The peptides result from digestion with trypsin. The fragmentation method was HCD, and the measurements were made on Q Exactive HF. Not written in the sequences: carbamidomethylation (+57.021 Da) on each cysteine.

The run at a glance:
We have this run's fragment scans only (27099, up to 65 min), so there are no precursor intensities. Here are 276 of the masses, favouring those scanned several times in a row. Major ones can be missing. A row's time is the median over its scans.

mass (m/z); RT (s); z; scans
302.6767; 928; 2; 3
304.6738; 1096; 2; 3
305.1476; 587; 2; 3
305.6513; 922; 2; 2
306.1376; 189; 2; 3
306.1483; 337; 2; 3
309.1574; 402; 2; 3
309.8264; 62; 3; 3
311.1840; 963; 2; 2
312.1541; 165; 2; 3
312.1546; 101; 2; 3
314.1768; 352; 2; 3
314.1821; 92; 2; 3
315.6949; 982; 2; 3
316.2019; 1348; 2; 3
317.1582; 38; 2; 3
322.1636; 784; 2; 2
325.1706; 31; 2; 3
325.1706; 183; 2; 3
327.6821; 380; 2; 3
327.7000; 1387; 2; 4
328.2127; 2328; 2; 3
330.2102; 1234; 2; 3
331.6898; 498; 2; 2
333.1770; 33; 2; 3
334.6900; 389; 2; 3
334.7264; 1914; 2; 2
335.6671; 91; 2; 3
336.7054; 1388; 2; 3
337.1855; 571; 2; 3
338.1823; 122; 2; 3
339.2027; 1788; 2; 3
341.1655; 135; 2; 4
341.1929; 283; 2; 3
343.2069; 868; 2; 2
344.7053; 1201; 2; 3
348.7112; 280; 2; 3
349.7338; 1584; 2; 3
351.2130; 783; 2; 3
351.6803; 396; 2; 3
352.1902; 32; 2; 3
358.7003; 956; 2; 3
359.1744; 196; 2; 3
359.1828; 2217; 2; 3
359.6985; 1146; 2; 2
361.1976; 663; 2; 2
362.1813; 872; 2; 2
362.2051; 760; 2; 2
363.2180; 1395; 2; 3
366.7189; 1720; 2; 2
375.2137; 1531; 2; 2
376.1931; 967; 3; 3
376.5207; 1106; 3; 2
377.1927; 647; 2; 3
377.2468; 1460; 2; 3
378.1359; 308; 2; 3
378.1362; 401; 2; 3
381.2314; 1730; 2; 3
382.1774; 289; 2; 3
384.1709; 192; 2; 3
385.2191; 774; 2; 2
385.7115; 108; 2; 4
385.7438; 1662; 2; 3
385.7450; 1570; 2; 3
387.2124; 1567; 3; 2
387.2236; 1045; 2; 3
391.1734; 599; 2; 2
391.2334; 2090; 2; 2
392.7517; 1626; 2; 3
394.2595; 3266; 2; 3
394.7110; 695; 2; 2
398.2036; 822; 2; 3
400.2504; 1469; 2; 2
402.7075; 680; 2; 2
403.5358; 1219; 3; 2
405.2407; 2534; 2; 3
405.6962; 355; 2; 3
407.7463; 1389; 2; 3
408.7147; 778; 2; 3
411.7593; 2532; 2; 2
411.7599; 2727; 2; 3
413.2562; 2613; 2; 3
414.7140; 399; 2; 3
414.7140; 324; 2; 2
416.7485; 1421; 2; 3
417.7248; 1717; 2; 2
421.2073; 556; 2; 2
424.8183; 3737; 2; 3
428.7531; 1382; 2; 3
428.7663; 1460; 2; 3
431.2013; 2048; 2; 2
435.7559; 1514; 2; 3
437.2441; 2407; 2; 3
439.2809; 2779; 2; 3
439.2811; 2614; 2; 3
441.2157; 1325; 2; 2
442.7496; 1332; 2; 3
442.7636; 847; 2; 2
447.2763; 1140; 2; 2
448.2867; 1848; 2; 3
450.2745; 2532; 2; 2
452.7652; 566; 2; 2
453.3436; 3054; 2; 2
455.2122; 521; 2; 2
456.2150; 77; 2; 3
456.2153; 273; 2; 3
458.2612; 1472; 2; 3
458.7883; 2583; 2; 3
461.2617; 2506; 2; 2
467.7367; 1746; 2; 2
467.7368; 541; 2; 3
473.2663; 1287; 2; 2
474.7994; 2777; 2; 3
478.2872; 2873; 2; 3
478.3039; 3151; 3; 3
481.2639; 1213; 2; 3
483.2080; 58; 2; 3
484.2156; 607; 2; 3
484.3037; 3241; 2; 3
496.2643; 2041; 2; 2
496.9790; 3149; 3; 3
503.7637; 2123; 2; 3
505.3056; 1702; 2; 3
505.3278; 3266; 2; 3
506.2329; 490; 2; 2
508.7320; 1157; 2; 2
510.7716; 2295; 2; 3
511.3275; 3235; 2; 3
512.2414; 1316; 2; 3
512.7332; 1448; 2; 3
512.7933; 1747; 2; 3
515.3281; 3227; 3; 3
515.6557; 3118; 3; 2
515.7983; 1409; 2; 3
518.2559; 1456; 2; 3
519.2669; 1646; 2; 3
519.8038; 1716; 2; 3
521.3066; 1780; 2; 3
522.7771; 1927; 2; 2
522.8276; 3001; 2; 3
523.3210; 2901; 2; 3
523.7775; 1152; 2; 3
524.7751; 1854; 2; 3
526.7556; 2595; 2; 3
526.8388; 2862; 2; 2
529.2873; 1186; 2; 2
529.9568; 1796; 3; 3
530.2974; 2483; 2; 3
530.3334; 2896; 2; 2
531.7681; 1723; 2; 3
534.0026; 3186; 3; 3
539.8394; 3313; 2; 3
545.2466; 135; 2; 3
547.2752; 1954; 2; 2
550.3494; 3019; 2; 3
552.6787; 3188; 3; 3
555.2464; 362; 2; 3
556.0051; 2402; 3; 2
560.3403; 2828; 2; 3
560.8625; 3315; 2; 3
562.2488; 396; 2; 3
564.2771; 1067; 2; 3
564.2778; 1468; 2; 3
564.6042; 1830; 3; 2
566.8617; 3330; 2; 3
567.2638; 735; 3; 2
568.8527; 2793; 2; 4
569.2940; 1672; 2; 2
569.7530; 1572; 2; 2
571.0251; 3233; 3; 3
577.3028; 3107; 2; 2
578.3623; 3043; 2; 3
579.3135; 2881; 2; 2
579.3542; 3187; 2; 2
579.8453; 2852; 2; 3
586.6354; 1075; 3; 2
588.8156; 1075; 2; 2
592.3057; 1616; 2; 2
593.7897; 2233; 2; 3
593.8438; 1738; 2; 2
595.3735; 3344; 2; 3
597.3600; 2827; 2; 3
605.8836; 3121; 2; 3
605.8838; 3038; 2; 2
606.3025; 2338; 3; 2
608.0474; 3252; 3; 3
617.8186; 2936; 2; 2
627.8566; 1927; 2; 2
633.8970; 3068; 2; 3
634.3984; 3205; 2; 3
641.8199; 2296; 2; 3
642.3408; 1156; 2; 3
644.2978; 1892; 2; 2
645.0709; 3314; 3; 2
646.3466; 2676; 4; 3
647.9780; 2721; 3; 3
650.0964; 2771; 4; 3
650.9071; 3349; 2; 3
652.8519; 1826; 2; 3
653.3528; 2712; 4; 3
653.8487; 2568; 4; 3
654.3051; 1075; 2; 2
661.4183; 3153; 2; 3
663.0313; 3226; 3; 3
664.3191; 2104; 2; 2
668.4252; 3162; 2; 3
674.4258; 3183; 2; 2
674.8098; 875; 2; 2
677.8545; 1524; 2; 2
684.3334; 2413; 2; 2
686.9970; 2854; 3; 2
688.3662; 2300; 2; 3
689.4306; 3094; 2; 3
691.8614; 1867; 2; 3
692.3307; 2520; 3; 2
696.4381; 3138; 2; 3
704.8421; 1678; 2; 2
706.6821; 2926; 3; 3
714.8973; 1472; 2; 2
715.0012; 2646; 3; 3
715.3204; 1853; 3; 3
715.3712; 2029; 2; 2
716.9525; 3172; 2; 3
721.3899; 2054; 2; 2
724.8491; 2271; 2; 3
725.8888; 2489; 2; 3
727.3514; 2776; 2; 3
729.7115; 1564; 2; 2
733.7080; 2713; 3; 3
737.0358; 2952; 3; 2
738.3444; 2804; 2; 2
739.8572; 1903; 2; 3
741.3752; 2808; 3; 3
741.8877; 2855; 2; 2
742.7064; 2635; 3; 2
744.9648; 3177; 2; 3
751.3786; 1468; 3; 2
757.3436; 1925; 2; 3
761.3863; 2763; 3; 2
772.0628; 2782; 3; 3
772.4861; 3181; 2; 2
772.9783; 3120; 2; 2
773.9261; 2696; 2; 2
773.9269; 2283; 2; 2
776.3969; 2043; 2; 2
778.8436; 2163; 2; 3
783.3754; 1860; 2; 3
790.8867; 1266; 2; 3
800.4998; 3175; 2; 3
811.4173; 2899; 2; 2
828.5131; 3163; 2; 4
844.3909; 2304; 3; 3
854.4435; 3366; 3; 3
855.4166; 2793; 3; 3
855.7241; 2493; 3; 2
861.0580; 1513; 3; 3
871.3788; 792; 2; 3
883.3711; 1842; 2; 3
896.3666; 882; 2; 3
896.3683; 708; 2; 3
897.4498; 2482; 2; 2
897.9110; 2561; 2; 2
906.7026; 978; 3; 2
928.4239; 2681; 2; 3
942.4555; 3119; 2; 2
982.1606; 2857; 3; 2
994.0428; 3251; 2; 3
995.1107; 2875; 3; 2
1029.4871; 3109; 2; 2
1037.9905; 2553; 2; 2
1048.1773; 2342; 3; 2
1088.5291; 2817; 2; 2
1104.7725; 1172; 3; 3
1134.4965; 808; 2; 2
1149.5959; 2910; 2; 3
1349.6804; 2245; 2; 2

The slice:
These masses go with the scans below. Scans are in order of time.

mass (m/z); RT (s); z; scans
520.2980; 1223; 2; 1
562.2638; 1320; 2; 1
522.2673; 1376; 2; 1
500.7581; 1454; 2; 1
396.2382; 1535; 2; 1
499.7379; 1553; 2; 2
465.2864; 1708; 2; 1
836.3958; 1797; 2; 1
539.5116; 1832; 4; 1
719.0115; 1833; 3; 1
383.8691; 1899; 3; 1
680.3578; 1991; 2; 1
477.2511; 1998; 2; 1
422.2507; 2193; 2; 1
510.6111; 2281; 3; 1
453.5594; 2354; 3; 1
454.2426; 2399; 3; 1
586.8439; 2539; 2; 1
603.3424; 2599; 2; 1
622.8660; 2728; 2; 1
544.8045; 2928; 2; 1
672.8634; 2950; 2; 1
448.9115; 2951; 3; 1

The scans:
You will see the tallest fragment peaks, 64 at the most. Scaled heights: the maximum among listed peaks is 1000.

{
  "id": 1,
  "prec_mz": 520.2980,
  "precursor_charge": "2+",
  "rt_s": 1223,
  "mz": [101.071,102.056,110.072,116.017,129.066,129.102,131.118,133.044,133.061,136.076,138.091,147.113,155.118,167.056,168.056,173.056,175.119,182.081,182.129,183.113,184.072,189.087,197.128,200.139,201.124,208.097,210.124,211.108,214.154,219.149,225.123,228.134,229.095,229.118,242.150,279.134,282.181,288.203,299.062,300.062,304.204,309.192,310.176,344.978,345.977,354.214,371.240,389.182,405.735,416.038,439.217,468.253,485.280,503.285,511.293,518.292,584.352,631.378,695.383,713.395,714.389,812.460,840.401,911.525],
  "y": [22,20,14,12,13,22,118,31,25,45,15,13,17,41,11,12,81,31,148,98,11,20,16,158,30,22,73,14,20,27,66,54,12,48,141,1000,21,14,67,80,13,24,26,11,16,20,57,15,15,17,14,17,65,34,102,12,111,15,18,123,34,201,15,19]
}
What each peak is: nothing assigned
Candidates, best first: unknown

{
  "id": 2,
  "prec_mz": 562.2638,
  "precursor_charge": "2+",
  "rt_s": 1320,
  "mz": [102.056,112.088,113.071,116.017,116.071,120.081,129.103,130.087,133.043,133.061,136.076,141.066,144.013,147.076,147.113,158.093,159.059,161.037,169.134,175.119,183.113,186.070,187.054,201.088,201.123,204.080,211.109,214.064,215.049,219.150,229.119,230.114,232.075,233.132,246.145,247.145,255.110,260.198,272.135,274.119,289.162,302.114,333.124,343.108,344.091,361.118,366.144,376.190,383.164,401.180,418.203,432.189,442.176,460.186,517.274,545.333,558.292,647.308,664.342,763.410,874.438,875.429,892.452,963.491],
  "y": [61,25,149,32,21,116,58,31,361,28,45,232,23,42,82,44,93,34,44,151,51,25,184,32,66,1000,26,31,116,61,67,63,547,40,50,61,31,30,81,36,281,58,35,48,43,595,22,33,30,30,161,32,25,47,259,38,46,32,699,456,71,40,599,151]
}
What each peak is:
175.119  y1
289.162  y2
418.203  y3
517.274  y4
664.342  y5
763.410  y6
892.452  y7
963.491  y8
232.075  b2
361.118  b3
460.186  b4
158.093  y1-NH3
272.135  y2-NH3
401.180  y3-NH3
874.438  y7-H2O
875.429  y7-NH3
214.064  b2-H2O
343.108  b3-H2O
442.176  b4-H2O
133.043  a1
204.080  a2
333.124  a3
432.189  a4
201.088  int(AE)
201.123  int(EV-CO)
211.109  int(EV-H2O)
219.150  int(VF-CO)
229.119  int(EV)
247.145  int(VF)
376.190  int(EVF)
102.056  imm E
112.088  imm R-NH3
120.081  imm F
Candidates, best first: {"CAEVFVENR": "99%"}

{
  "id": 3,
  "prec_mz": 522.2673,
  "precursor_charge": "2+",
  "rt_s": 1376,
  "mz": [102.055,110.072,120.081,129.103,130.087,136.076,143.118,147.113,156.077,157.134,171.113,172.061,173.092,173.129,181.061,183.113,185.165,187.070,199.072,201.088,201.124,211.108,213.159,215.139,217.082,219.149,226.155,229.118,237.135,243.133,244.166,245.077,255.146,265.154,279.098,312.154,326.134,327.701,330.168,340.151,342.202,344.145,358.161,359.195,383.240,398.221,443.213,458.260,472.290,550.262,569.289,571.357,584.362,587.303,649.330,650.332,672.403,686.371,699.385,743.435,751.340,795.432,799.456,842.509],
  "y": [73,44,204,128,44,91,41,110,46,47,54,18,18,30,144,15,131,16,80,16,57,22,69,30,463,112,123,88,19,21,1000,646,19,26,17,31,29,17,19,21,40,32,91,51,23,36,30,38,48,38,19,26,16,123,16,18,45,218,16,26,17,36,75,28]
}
What each peak is:
147.113  y1
244.166  y2
359.195  y3
458.260  y4
587.303  y5
686.371  y6
799.456  y7
245.077  b2
358.161  b3
129.103  y1-H2O
130.087  y1-NH3
226.155  y2-H2O
569.289  y5-H2O
340.151  b3-H2O
217.082  a2
330.168  a3
185.165  int(IV-CO)
201.124  int(VE-CO)
211.108  int(VE-H2O)
213.159  int(IV)
215.139  int(EI-CO)
229.118  int(VE)
243.133  int(EI)
312.154  int(VDP)
326.134  int(EVD-H2O)
342.202  int(EIV)
344.145  int(EVD)
443.213  int(VEVD)
102.055  imm E
Candidates, best first: {"DEIVEVDPK": "99%"}

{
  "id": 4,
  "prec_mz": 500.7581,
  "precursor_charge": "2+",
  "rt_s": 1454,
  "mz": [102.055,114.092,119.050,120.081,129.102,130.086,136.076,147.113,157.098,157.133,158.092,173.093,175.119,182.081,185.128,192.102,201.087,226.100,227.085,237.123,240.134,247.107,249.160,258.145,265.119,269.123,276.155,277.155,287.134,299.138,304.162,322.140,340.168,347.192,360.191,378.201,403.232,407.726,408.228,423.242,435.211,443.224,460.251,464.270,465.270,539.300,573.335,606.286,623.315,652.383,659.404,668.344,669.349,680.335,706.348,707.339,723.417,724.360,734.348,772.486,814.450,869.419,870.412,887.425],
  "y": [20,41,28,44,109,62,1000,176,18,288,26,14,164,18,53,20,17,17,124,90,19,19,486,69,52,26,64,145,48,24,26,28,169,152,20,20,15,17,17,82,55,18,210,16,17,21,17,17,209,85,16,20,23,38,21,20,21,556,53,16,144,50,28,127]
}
What each peak is:
175.119  y1
304.162  y2
403.232  y3
460.251  y4
623.315  y5
724.360  y6
887.425  y7
277.155  b2
378.201  b3
158.092  y1-NH3
287.134  y2-NH3
443.224  y4-NH3
606.286  y5-NH3
706.348  y6-H2O
707.339  y6-NH3
869.419  y7-H2O
435.211  y7-H2O²⁺
360.191  b3-H2O
249.160  a2
129.102  int(GV-CO)
157.098  int(GV)
237.123  int(YT-CO)
247.107  int(YT-H2O)
265.119  int(YT)
322.140  int(TYG)
102.055  imm E
136.076  imm Y
Candidates, best first: {"LYTYGVER": "99%"}

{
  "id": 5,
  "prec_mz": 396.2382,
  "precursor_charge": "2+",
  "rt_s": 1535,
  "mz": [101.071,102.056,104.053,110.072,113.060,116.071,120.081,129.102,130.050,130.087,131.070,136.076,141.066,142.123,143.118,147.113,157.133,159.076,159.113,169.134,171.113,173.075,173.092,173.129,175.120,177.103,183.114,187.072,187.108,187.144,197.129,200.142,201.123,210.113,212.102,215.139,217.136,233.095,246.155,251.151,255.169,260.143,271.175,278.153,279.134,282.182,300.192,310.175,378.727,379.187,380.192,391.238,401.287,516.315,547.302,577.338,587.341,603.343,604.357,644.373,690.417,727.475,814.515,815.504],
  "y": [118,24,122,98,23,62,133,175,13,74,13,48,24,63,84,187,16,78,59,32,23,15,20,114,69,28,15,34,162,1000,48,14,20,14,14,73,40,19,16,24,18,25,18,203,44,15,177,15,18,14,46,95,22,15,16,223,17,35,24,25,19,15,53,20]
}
What each peak is:
147.113  y1
278.153  y2
391.238  y3
577.338  y5
690.417  y6
215.139  b2
129.102  y1-H2O
130.087  y1-NH3
260.143  y2-H2O
197.129  b2-H2O
187.144  a2
159.113  int(SV-CO)
173.129  int(IS-CO)
183.114  int(IS-H2O)
187.108  int(SV)
201.123  int(IS)
282.182  int(ISV-H2O)
300.192  int(ISV)
104.053  imm M
Candidates, best first: {"TISVIMK": "75%"}

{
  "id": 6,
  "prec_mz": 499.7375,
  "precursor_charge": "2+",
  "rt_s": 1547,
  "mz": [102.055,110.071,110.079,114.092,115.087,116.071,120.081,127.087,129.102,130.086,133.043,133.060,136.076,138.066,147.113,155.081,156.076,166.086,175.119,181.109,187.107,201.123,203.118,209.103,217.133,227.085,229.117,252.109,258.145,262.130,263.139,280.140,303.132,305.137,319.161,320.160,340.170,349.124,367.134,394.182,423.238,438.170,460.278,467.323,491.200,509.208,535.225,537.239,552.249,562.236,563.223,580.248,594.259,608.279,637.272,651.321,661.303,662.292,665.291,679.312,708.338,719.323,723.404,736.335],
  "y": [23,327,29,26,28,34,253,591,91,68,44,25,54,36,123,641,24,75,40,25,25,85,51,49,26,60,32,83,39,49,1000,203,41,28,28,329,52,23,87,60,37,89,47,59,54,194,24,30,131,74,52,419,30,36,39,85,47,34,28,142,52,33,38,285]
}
What each peak is:
166.086  y1
263.139  y2
320.160  y3
280.140  b3
394.182  b4
509.208  b5
580.248  b6
679.312  b7
736.335  b8
262.130  b3-H2O
491.200  b5-H2O
562.236  b6-H2O
563.223  b6-NH3
661.303  b7-H2O
662.292  b7-NH3
115.087  a2
552.249  a6
651.321  a7
708.338  a8
127.087  int(GP-CO)
155.081  int(GP)
181.109  int(AH-CO)
209.103  int(AH)
252.109  int(HN)
367.134  int(HND)
438.170  int(AHND)
110.071  imm H
120.081  imm F
Candidates, best first: {"AAHNDAVGPF": "99%"}

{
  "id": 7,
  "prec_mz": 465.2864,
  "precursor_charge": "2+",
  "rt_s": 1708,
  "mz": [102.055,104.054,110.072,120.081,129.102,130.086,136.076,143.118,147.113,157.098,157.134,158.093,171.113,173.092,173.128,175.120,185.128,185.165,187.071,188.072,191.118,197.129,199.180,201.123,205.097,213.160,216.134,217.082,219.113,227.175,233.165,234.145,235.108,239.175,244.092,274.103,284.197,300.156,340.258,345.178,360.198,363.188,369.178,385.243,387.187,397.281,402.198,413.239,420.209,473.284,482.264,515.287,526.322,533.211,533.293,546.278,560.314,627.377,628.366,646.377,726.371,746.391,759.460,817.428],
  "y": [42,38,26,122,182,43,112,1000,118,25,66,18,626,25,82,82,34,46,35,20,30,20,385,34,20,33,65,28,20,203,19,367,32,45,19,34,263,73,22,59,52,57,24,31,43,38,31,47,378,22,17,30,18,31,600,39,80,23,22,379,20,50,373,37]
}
What each peak is:
147.113  y1
234.145  y2
363.188  y3
420.209  y4
533.293  y5
646.377  y6
759.460  y7
171.113  b2
284.197  b3
397.281  b4
129.102  y1-H2O
130.086  y1-NH3
216.134  y2-H2O
345.178  y3-H2O
402.198  y4-H2O
515.287  y5-H2O
628.366  y6-H2O
143.118  a2
185.165  int(VI-CO)
187.071  int(GE)
199.180  int(II-CO)
213.160  int(VI)
217.082  int(ES)
227.175  int(II)
274.103  int(GES)
300.156  int(LGE)
340.258  int(IIL)
387.187  int(LGES)
413.239  int(ILGE)
102.055  imm E
Candidates, best first: {"AVIILGESK": "99%"}

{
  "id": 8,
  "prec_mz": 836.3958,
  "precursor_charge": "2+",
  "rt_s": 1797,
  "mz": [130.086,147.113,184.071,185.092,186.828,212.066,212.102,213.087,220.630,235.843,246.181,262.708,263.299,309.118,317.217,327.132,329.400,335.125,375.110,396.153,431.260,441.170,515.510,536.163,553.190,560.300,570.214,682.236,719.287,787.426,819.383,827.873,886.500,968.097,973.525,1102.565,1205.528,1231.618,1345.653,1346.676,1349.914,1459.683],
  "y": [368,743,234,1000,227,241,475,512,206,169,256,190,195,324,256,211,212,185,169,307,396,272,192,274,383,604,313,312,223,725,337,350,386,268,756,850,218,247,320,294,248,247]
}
What each peak is:
147.113  y1
246.181  y2
317.217  y3
431.260  y4
560.300  y5
787.426  y7
886.500  y8
973.525  y9
1102.565  y10
1231.618  y11
1345.653  y12
1459.683  y13
213.087  b2
327.132  b3
441.170  b4
570.214  b5
130.086  y1-NH3
309.118  b3-H2O
553.190  b5-NH3
682.236  b6-NH3
185.092  a2
827.873  precursor-NH3²⁺
212.102  int(PN)
Candidates, best first: {"DPNNEESVNIENAVK": "99%"}

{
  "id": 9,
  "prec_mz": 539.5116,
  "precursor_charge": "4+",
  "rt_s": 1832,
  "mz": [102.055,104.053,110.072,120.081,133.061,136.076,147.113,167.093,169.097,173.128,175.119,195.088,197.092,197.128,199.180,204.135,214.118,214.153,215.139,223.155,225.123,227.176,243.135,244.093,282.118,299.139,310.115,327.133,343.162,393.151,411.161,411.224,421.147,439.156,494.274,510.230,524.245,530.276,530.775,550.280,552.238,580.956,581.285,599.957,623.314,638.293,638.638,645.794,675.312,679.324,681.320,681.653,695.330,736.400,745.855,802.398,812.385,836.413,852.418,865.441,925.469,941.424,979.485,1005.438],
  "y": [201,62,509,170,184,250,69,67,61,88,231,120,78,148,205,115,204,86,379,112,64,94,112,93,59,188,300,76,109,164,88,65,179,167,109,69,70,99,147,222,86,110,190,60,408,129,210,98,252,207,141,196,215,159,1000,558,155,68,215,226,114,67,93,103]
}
What each peak is:
175.119  y1
550.280  y4
679.324  y5
1005.438  y8
581.285  y9²⁺
645.794  y10²⁺
695.330  y11²⁺
745.855  y12²⁺
802.398  y13²⁺
580.956  y14³⁺
599.957  y15³⁺
638.293  y16³⁺
681.320  y17³⁺
243.135  b2
552.238  b5
865.441  b8
225.123  b2-H2O
215.139  a2
524.245  a5
167.093  int(GH-CO)
195.088  int(GH)
310.115  int(DGH)
439.156  int(EDGH)
102.055  imm E
104.053  imm M
110.072  imm H
120.081  imm F
681.653  y17³⁺ isotope
Candidates, best first: {"LEDGHITVERPNDEPFMR": "99%"}

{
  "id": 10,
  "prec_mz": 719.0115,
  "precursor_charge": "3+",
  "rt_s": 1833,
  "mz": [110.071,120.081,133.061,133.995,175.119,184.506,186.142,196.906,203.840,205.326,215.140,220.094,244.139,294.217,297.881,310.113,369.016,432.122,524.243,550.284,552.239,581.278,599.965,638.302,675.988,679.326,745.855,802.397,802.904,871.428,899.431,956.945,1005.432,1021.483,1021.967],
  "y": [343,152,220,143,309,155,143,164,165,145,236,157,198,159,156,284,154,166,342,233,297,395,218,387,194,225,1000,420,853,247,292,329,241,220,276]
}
The same neutral mass as scan 9, in a different charge state and at about the same time. Recurring here: scan 9's y4, y5, y8, y9²⁺, y12²⁺, y13²⁺, y15³⁺ and y16³⁺.
What each peak is:
175.119  y1
550.284  y4
679.326  y5
1005.432  y8
581.278  y9²⁺
745.855  y12²⁺
802.397  y13²⁺
899.431  y15²⁺
599.965  y15³⁺
956.945  y16²⁺
638.302  y16³⁺
1021.483  y17²⁺
552.239  b5
215.140  a2
524.243  a5
310.113  int(DGH)
110.071  imm H
120.081  imm F
Candidates, best first: {"LEDGHITVERPNDEPFMR": "99%"}

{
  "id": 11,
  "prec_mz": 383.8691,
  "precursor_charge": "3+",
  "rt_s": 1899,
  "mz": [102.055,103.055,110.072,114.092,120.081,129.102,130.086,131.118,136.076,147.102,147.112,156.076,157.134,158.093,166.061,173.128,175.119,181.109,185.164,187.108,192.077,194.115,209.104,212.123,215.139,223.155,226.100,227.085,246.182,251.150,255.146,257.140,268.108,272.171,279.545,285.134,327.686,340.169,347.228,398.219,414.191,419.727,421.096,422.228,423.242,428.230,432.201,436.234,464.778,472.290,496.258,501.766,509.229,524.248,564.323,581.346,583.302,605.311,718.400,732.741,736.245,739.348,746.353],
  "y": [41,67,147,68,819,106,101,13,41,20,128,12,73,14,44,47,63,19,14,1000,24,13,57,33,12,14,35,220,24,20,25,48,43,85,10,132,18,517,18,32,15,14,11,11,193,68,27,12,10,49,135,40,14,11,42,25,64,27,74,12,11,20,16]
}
What each peak is:
147.112  y1
246.182  y2
347.228  y3
605.311  y5
718.400  y6
428.230  y7²⁺
501.766  y8²⁺
432.201  b3
129.102  y1-H2O
130.086  y1-NH3
414.191  b3-H2O
398.219  int(FHL)
102.055  imm E
110.072  imm H
120.081  imm F
Candidates, best first: {"FFHLEETVK": "98%"}

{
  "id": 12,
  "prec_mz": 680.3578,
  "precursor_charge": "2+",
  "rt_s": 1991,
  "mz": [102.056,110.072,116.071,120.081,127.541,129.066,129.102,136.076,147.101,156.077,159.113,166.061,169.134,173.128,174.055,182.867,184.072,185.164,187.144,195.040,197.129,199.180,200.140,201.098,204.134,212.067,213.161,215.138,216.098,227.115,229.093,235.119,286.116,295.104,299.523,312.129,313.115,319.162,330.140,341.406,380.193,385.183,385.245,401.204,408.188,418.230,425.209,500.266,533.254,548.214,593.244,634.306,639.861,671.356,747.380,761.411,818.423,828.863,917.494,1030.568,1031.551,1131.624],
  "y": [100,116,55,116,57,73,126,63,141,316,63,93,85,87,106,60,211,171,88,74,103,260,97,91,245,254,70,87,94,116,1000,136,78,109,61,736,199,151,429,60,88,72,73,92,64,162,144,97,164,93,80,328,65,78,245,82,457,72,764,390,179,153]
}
What each peak is:
204.134  y2
319.162  y3
418.230  y4
533.254  y5
634.306  y6
747.380  y7
818.423  y8
917.494  y9
1030.568  y10
1131.624  y11
229.093  b2
330.140  b3
129.102  y1-H2O
401.204  y4-NH3
212.067  b2-NH3
312.129  b3-H2O
313.115  b3-NH3
425.209  b4-H2O
201.098  a2
671.356  precursor-H2O²⁺
185.164  int(IV-CO)
187.144  int(TI-CO)
197.129  int(TI-H2O)
213.161  int(IV)
215.138  int(TI)
216.098  int(NT)
385.245  int(TIVA)
Candidates, best first: {"NNTIVAITDVDGK": "99%"}

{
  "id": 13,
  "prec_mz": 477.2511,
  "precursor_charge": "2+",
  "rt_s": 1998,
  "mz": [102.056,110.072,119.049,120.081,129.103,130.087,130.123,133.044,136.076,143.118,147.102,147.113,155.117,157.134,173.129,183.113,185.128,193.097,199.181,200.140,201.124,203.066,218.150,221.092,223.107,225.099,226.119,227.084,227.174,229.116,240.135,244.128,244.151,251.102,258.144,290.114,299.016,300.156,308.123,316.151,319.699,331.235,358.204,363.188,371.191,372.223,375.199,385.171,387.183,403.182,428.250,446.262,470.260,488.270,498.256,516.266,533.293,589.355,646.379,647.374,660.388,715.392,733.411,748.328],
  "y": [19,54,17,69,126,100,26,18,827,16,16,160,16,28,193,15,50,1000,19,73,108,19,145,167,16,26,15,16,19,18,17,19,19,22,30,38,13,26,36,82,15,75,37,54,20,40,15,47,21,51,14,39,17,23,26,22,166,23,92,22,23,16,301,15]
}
What each peak is:
147.113  y1
218.150  y2
331.235  y3
446.262  y4
533.293  y5
646.379  y6
733.411  y7
221.092  b2
308.123  b3
129.103  y1-H2O
130.087  y1-NH3
200.140  y2-H2O
201.124  y2-NH3
428.250  y4-H2O
516.266  y5-NH3
258.144  y5-H2O²⁺
358.204  y7-H2O²⁺
290.114  b3-H2O
193.097  a2
157.134  int(LA-CO)
185.128  int(LA)
203.066  int(SD)
223.107  int(YS-CO)
229.116  int(DL)
251.102  int(YS)
300.156  int(DLA)
316.151  int(LSD)
403.182  int(SLSD)
136.076  imm Y
Candidates, best first: {"GYSLSDLAK": "99%"}

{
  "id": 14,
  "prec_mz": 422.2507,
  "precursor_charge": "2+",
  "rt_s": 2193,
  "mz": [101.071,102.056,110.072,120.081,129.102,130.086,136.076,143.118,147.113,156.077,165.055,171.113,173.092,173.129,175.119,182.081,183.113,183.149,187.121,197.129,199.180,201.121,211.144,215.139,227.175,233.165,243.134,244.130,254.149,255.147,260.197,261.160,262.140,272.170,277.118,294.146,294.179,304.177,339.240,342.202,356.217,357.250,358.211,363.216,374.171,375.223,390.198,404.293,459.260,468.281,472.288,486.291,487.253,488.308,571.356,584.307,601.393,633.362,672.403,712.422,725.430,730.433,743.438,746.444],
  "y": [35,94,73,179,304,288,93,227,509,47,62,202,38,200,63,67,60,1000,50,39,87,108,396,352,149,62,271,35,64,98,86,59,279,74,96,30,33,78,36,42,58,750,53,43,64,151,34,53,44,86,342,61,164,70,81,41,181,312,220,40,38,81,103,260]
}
What each peak is:
147.113  y1
260.197  y2
357.250  y3
486.291  y4
633.362  y5
746.444  y6
211.144  b2
358.211  b3
487.253  b4
584.307  b5
129.102  y1-H2O
130.086  y1-NH3
339.240  y3-H2O
468.281  y4-H2O
183.149  a2
459.260  a4
233.165  int(LF-CO)
261.160  int(LF)
277.118  int(FE)
374.171  int(FEP)
102.056  imm E
120.081  imm F
Candidates, best first: {"PLFEPLK": "99%"}

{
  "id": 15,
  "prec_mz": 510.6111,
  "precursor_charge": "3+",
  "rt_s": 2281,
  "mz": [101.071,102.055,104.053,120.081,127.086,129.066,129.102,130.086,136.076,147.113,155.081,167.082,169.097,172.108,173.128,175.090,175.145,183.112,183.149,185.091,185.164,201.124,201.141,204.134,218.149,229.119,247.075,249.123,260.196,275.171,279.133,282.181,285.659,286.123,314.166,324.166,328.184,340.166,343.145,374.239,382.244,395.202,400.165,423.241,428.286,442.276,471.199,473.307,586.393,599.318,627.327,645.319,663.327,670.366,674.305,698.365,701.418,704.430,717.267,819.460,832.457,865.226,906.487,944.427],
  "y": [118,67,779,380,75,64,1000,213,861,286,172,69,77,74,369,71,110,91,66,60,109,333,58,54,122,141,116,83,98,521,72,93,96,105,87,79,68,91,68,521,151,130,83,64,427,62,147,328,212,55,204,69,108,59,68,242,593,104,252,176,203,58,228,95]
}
What each peak is:
147.113  y1
218.149  y2
275.171  y3
374.239  y4
473.307  y5
586.393  y6
701.418  y7
832.457  y8
382.244  b4
285.659  b6²⁺
627.327  b7
314.166  b7²⁺
698.365  b8
944.427  b10
129.102  y1-H2O
130.086  y1-NH3
201.124  y2-NH3
183.112  b4-NH3²⁺
670.366  a8
101.071  int(GA-CO)
127.086  int(PG-CO)
129.066  int(GA)
155.081  int(PG)
229.119  int(DL)
247.075  int(MD)
286.123  int(PGM)
328.184  int(DLV)
343.145  int(PGMG)
400.165  int(PGMGG)
471.199  int(PGMGGA)
104.053  imm M
Candidates, best first: {"KVPGMGGAMDLVVGAK": "99%"}

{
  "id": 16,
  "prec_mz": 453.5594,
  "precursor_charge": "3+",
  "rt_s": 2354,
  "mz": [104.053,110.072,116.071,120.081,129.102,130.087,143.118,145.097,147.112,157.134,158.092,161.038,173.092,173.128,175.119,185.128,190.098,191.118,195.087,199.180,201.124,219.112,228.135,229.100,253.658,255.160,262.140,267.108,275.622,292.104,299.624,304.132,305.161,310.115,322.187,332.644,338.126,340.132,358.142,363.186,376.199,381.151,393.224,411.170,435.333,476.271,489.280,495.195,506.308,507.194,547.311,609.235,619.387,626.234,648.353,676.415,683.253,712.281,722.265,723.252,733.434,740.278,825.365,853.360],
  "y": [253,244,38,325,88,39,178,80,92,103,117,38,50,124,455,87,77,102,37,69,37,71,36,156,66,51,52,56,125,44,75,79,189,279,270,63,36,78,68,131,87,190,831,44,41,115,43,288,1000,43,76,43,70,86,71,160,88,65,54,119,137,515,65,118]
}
What each peak is:
175.119  y1
322.187  y2
393.224  y3
506.308  y4
253.658  y4²⁺
619.387  y5
676.415  y6
733.434  y7
310.115  b3
381.151  b4
495.195  b5
626.234  b6
683.253  b7
740.278  b8
853.360  b9
158.092  y1-NH3
305.161  y2-NH3
376.199  y3-NH3
489.280  y4-NH3
292.104  b3-H2O
722.265  b8-H2O
723.252  b8-NH3
712.281  a8
825.365  a9
157.134  int(LA-CO)
185.128  int(LA)
191.118  int(AF-CO)
195.087  int(GH)
219.112  int(AF)
228.135  int(GGI)
104.053  imm M
110.072  imm H
120.081  imm F
Candidates, best first: {"DGHANMGGILAFR": "99%"}

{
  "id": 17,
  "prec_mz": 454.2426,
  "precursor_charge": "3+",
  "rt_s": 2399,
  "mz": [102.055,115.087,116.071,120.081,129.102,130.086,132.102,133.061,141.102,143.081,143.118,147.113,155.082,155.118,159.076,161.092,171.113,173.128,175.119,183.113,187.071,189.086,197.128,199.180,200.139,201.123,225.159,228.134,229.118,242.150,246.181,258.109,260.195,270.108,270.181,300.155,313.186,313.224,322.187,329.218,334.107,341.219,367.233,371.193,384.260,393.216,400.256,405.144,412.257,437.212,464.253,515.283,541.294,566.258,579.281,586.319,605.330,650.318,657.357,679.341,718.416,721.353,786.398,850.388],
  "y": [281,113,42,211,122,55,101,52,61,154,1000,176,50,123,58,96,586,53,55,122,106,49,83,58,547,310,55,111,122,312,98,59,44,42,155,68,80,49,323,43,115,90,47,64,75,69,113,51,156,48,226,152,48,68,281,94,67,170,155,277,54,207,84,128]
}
What each peak is:
147.113  y1
246.181  y2
393.216  y3
464.253  y4
579.281  y5
650.318  y6
721.353  y7
171.113  b2
270.181  b3
341.219  b4
412.257  b5
129.102  y1-H2O
130.086  y1-NH3
329.218  y3-CH4SO
400.256  y4-CH4SO
515.283  y5-CH4SO
586.319  y6-CH4SO
657.357  y7-CH4SO
786.398  y8-CH4SO
143.118  a2
313.224  a4
384.260  a5
242.150  int(VAA)
258.109  int(AAD)
300.155  int(AVE)
334.107  int(DAM[Oxidation])
371.193  int(AAVE)
405.144  int(ADAM[Oxidation])
102.055  imm E
Candidates, best first: {"GLVAAVEAADAM[Oxidation]VK": "99%"}

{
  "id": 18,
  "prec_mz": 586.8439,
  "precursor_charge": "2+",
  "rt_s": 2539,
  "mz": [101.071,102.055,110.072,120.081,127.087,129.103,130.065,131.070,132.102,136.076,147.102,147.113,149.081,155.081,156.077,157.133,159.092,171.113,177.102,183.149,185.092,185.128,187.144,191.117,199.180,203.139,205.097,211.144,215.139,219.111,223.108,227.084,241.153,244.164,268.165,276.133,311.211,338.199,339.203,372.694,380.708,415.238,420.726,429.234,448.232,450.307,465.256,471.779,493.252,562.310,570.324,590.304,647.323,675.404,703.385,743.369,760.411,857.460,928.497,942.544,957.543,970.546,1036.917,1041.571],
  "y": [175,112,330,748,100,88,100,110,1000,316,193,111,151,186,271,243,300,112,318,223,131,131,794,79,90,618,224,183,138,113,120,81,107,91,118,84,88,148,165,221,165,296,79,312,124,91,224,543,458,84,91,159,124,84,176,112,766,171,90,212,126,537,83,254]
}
What each peak is:
132.102  y1
203.139  y2
171.113  b2
493.252  b5
590.304  b6
703.385  b7
760.411  b8
380.708  b8²⁺
857.460  b9
429.234  b9²⁺
970.546  b10
185.128  y2-H2O
420.726  b9-NH3²⁺
465.256  a5
562.310  a6
268.165  int(PIG)
339.203  int(GPLA)
110.072  imm H
Candidates, best first: {"LGANHPIGPLAL": "99%"}

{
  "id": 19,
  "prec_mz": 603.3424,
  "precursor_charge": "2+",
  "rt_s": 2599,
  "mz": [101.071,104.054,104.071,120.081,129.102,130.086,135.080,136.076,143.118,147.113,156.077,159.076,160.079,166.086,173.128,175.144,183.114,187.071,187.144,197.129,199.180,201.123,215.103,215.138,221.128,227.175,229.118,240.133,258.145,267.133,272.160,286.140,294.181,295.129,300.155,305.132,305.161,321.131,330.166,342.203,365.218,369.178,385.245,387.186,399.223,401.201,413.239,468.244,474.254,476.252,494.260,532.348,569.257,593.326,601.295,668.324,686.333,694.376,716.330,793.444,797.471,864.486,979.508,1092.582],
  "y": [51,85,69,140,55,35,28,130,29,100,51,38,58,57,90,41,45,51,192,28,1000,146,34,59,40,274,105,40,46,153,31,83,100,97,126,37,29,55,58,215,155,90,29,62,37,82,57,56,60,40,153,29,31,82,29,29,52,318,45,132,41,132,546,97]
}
What each peak is:
147.113  y1
294.181  y2
365.218  y3
494.260  y4
593.326  y5
694.376  y6
793.444  y7
864.486  y8
979.508  y9
1092.582  y10
227.175  b2
342.203  b3
413.239  b4
129.102  y1-H2O
130.086  y1-NH3
476.252  y4-H2O
199.180  a2
385.245  a4
159.076  int(DA-CO)
173.128  int(VT-CO)
183.114  int(VT-H2O)
187.071  int(DA)
201.123  int(VT)
229.118  int(LD)
272.160  int(AVT)
286.140  int(DAV)
300.155  int(LDA)
330.166  int(TVE)
387.186  int(DAVT)
399.223  int(LDAV)
401.201  int(TVEA)
120.081  imm F
Candidates, best first: {"LLDAVTVEAFK": "99%"}

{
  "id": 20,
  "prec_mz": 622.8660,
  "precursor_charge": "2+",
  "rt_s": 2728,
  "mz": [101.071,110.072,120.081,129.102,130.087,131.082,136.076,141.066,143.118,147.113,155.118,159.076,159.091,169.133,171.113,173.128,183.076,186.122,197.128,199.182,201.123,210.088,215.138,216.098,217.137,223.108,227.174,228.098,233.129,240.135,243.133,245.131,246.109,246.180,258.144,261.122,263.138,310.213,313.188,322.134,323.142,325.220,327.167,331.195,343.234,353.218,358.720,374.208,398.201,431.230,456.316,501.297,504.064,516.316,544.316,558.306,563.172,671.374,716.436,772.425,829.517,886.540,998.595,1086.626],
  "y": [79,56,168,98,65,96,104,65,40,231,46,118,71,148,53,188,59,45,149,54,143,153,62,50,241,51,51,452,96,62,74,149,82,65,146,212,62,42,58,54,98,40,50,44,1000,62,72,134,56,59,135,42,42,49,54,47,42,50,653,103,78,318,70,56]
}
What each peak is:
147.113  y1
246.180  y2
343.234  y3
456.316  y4
716.436  y6
358.720  y6²⁺
829.517  y7
886.540  y8
159.076  b2
246.109  b3
129.102  y1-H2O
130.087  y1-NH3
141.066  b2-H2O
228.098  b3-H2O
398.201  b5-H2O
131.082  a2
143.118  int(LG-CO)
169.133  int(PV-CO)
171.113  int(LG)
173.128  int(SL-CO)
197.128  int(PV)
201.123  int(SL)
233.129  int(PY-CO)
240.135  int(SLG-H2O)
258.144  int(SLG)
261.122  int(PY)
310.213  int(LPV)
374.208  int(LPY)
431.230  int(GLPY)
136.076  imm Y
Candidates, best first: {"ASSLGLPYLPVK": "99%"}

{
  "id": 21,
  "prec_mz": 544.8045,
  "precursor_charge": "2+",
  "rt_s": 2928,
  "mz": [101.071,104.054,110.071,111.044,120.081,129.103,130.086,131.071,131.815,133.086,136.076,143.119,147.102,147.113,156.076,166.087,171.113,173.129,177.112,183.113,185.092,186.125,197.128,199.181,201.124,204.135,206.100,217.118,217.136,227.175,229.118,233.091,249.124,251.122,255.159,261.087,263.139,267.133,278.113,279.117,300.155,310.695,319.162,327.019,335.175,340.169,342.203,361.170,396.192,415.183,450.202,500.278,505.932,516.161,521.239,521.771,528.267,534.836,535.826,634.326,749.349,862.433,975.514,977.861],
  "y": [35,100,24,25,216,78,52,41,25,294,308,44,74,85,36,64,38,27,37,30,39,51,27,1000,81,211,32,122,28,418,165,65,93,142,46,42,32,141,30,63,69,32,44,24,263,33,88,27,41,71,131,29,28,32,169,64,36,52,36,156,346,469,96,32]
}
What each peak is:
147.113  y1
204.135  y2
335.175  y3
450.202  y4
521.239  y5
634.326  y6
749.349  y7
862.433  y8
975.514  y9
227.175  b2
129.103  y1-H2O
130.086  y1-NH3
186.125  y2-H2O
199.181  a2
201.124  int(ID-CO)
229.118  int(ID)
300.155  int(DLA)
342.203  int(LID)
415.183  int(DLAD)
104.054  imm M
Candidates, best first: {"LLIDLADMGK": "99%"}

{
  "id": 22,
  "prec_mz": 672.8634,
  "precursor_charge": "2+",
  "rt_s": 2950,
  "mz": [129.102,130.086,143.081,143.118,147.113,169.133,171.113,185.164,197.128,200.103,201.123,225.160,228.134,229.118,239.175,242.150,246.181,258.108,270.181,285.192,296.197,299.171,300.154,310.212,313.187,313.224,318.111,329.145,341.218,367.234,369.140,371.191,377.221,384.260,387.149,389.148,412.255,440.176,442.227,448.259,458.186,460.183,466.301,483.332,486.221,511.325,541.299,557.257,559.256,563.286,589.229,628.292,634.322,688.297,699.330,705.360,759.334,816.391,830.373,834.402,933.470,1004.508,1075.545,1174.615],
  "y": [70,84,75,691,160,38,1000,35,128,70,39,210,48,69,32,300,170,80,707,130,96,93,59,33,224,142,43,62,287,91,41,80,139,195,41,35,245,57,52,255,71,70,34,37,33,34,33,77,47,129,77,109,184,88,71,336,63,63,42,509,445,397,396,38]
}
Against scan 17, this peptide measures about 15.99 Da lighter. Recurring here: scan 17's b2, b3, b4, b5, y1 and y2. Shifted by that mass: that scan's y3 to 377.221, y4 to 448.259, y5 to 563.286, y6 to 634.322, y7 to 705.360.
What each peak is:
147.113  y1
246.181  y2
377.221  y3
448.259  y4
563.286  y5
634.322  y6
705.360  y7
834.402  y8
933.470  y9
1004.508  y10
1075.545  y11
1174.615  y12
171.113  b2
270.181  b3
341.218  b4
412.255  b5
511.325  b6
129.102  y1-H2O
130.086  y1-NH3
816.391  y8-H2O
143.118  a2
313.224  a4
384.260  a5
483.332  a6
143.081  int(AA)
201.123  int(VE-CO)
229.118  int(VE)
242.150  int(VAA)
258.108  int(AAD)
300.154  int(AVE)
318.111  int(DAM)
329.145  int(AADA)
371.191  int(AAVE)
387.149  int(EAAD)
389.148  int(ADAM)
Candidates, best first: {"GLVAAVEAADAMVK": "99%"}

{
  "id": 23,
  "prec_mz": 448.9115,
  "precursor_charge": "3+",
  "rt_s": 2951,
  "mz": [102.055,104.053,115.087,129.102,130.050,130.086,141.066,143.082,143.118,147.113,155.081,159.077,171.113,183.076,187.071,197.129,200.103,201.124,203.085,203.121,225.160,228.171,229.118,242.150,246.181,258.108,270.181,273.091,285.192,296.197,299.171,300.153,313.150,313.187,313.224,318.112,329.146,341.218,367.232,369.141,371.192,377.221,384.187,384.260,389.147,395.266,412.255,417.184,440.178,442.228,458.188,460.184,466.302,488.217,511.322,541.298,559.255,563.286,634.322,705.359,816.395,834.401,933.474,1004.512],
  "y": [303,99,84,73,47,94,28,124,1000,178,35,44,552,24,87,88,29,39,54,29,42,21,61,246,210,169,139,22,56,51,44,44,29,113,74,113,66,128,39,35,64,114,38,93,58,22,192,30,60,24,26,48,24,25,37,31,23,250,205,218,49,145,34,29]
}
The same neutral mass as scan 22, in a different charge state and at about the same time. Shared peaks include that scan's y2, y3, y5, y6, y7, y8, y9 and y10.
What each peak is:
147.113  y1
246.181  y2
377.221  y3
563.286  y5
634.322  y6
705.359  y7
834.401  y8
933.474  y9
1004.512  y10
171.113  b2
270.181  b3
341.218  b4
412.255  b5
511.322  b6
129.102  y1-H2O
130.086  y1-NH3
228.171  y2-H2O
816.395  y8-H2O
143.118  a2
313.224  a4
384.260  a5
115.087  int(AA-CO)
143.082  int(AA)
159.077  int(AD-CO)
187.071  int(AD)
201.124  int(VE-CO)
203.085  int(AM)
229.118  int(VE)
242.150  int(VAA)
258.108  int(AAD)
300.153  int(AVE)
318.112  int(DAM)
329.146  int(AADA)
371.192  int(AAVE)
389.147  int(ADAM)
102.055  imm E
104.053  imm M
Candidates, best first: {"GLVAAVEAADAMVK": "99%"}

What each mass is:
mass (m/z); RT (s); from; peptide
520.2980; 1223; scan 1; unknown
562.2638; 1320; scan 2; CAEVFVENR
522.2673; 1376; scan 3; DEIVEVDPK
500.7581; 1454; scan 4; LYTYGVER
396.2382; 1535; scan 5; TISVIMK (uncertain)
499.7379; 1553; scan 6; AAHNDAVGPF
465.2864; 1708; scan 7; AVIILGESK
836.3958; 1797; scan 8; DPNNEESVNIENAVK
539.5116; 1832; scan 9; LEDGHITVERPNDEPFMR
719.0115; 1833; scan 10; LEDGHITVERPNDEPFMR
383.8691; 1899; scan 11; FFHLEETVK
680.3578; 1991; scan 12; NNTIVAITDVDGK
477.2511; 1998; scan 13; GYSLSDLAK
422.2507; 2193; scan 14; PLFEPLK
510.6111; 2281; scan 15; KVPGMGGAMDLVVGAK
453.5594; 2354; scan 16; DGHANMGGILAFR
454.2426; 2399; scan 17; GLVAAVEAADAM[Oxidation]VK
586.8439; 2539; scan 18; LGANHPIGPLAL
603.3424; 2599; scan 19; LLDAVTVEAFK
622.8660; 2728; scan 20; ASSLGLPYLPVK
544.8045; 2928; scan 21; LLIDLADMGK
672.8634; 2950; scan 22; GLVAAVEAADAMVK
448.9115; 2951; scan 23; GLVAAVEAADAMVK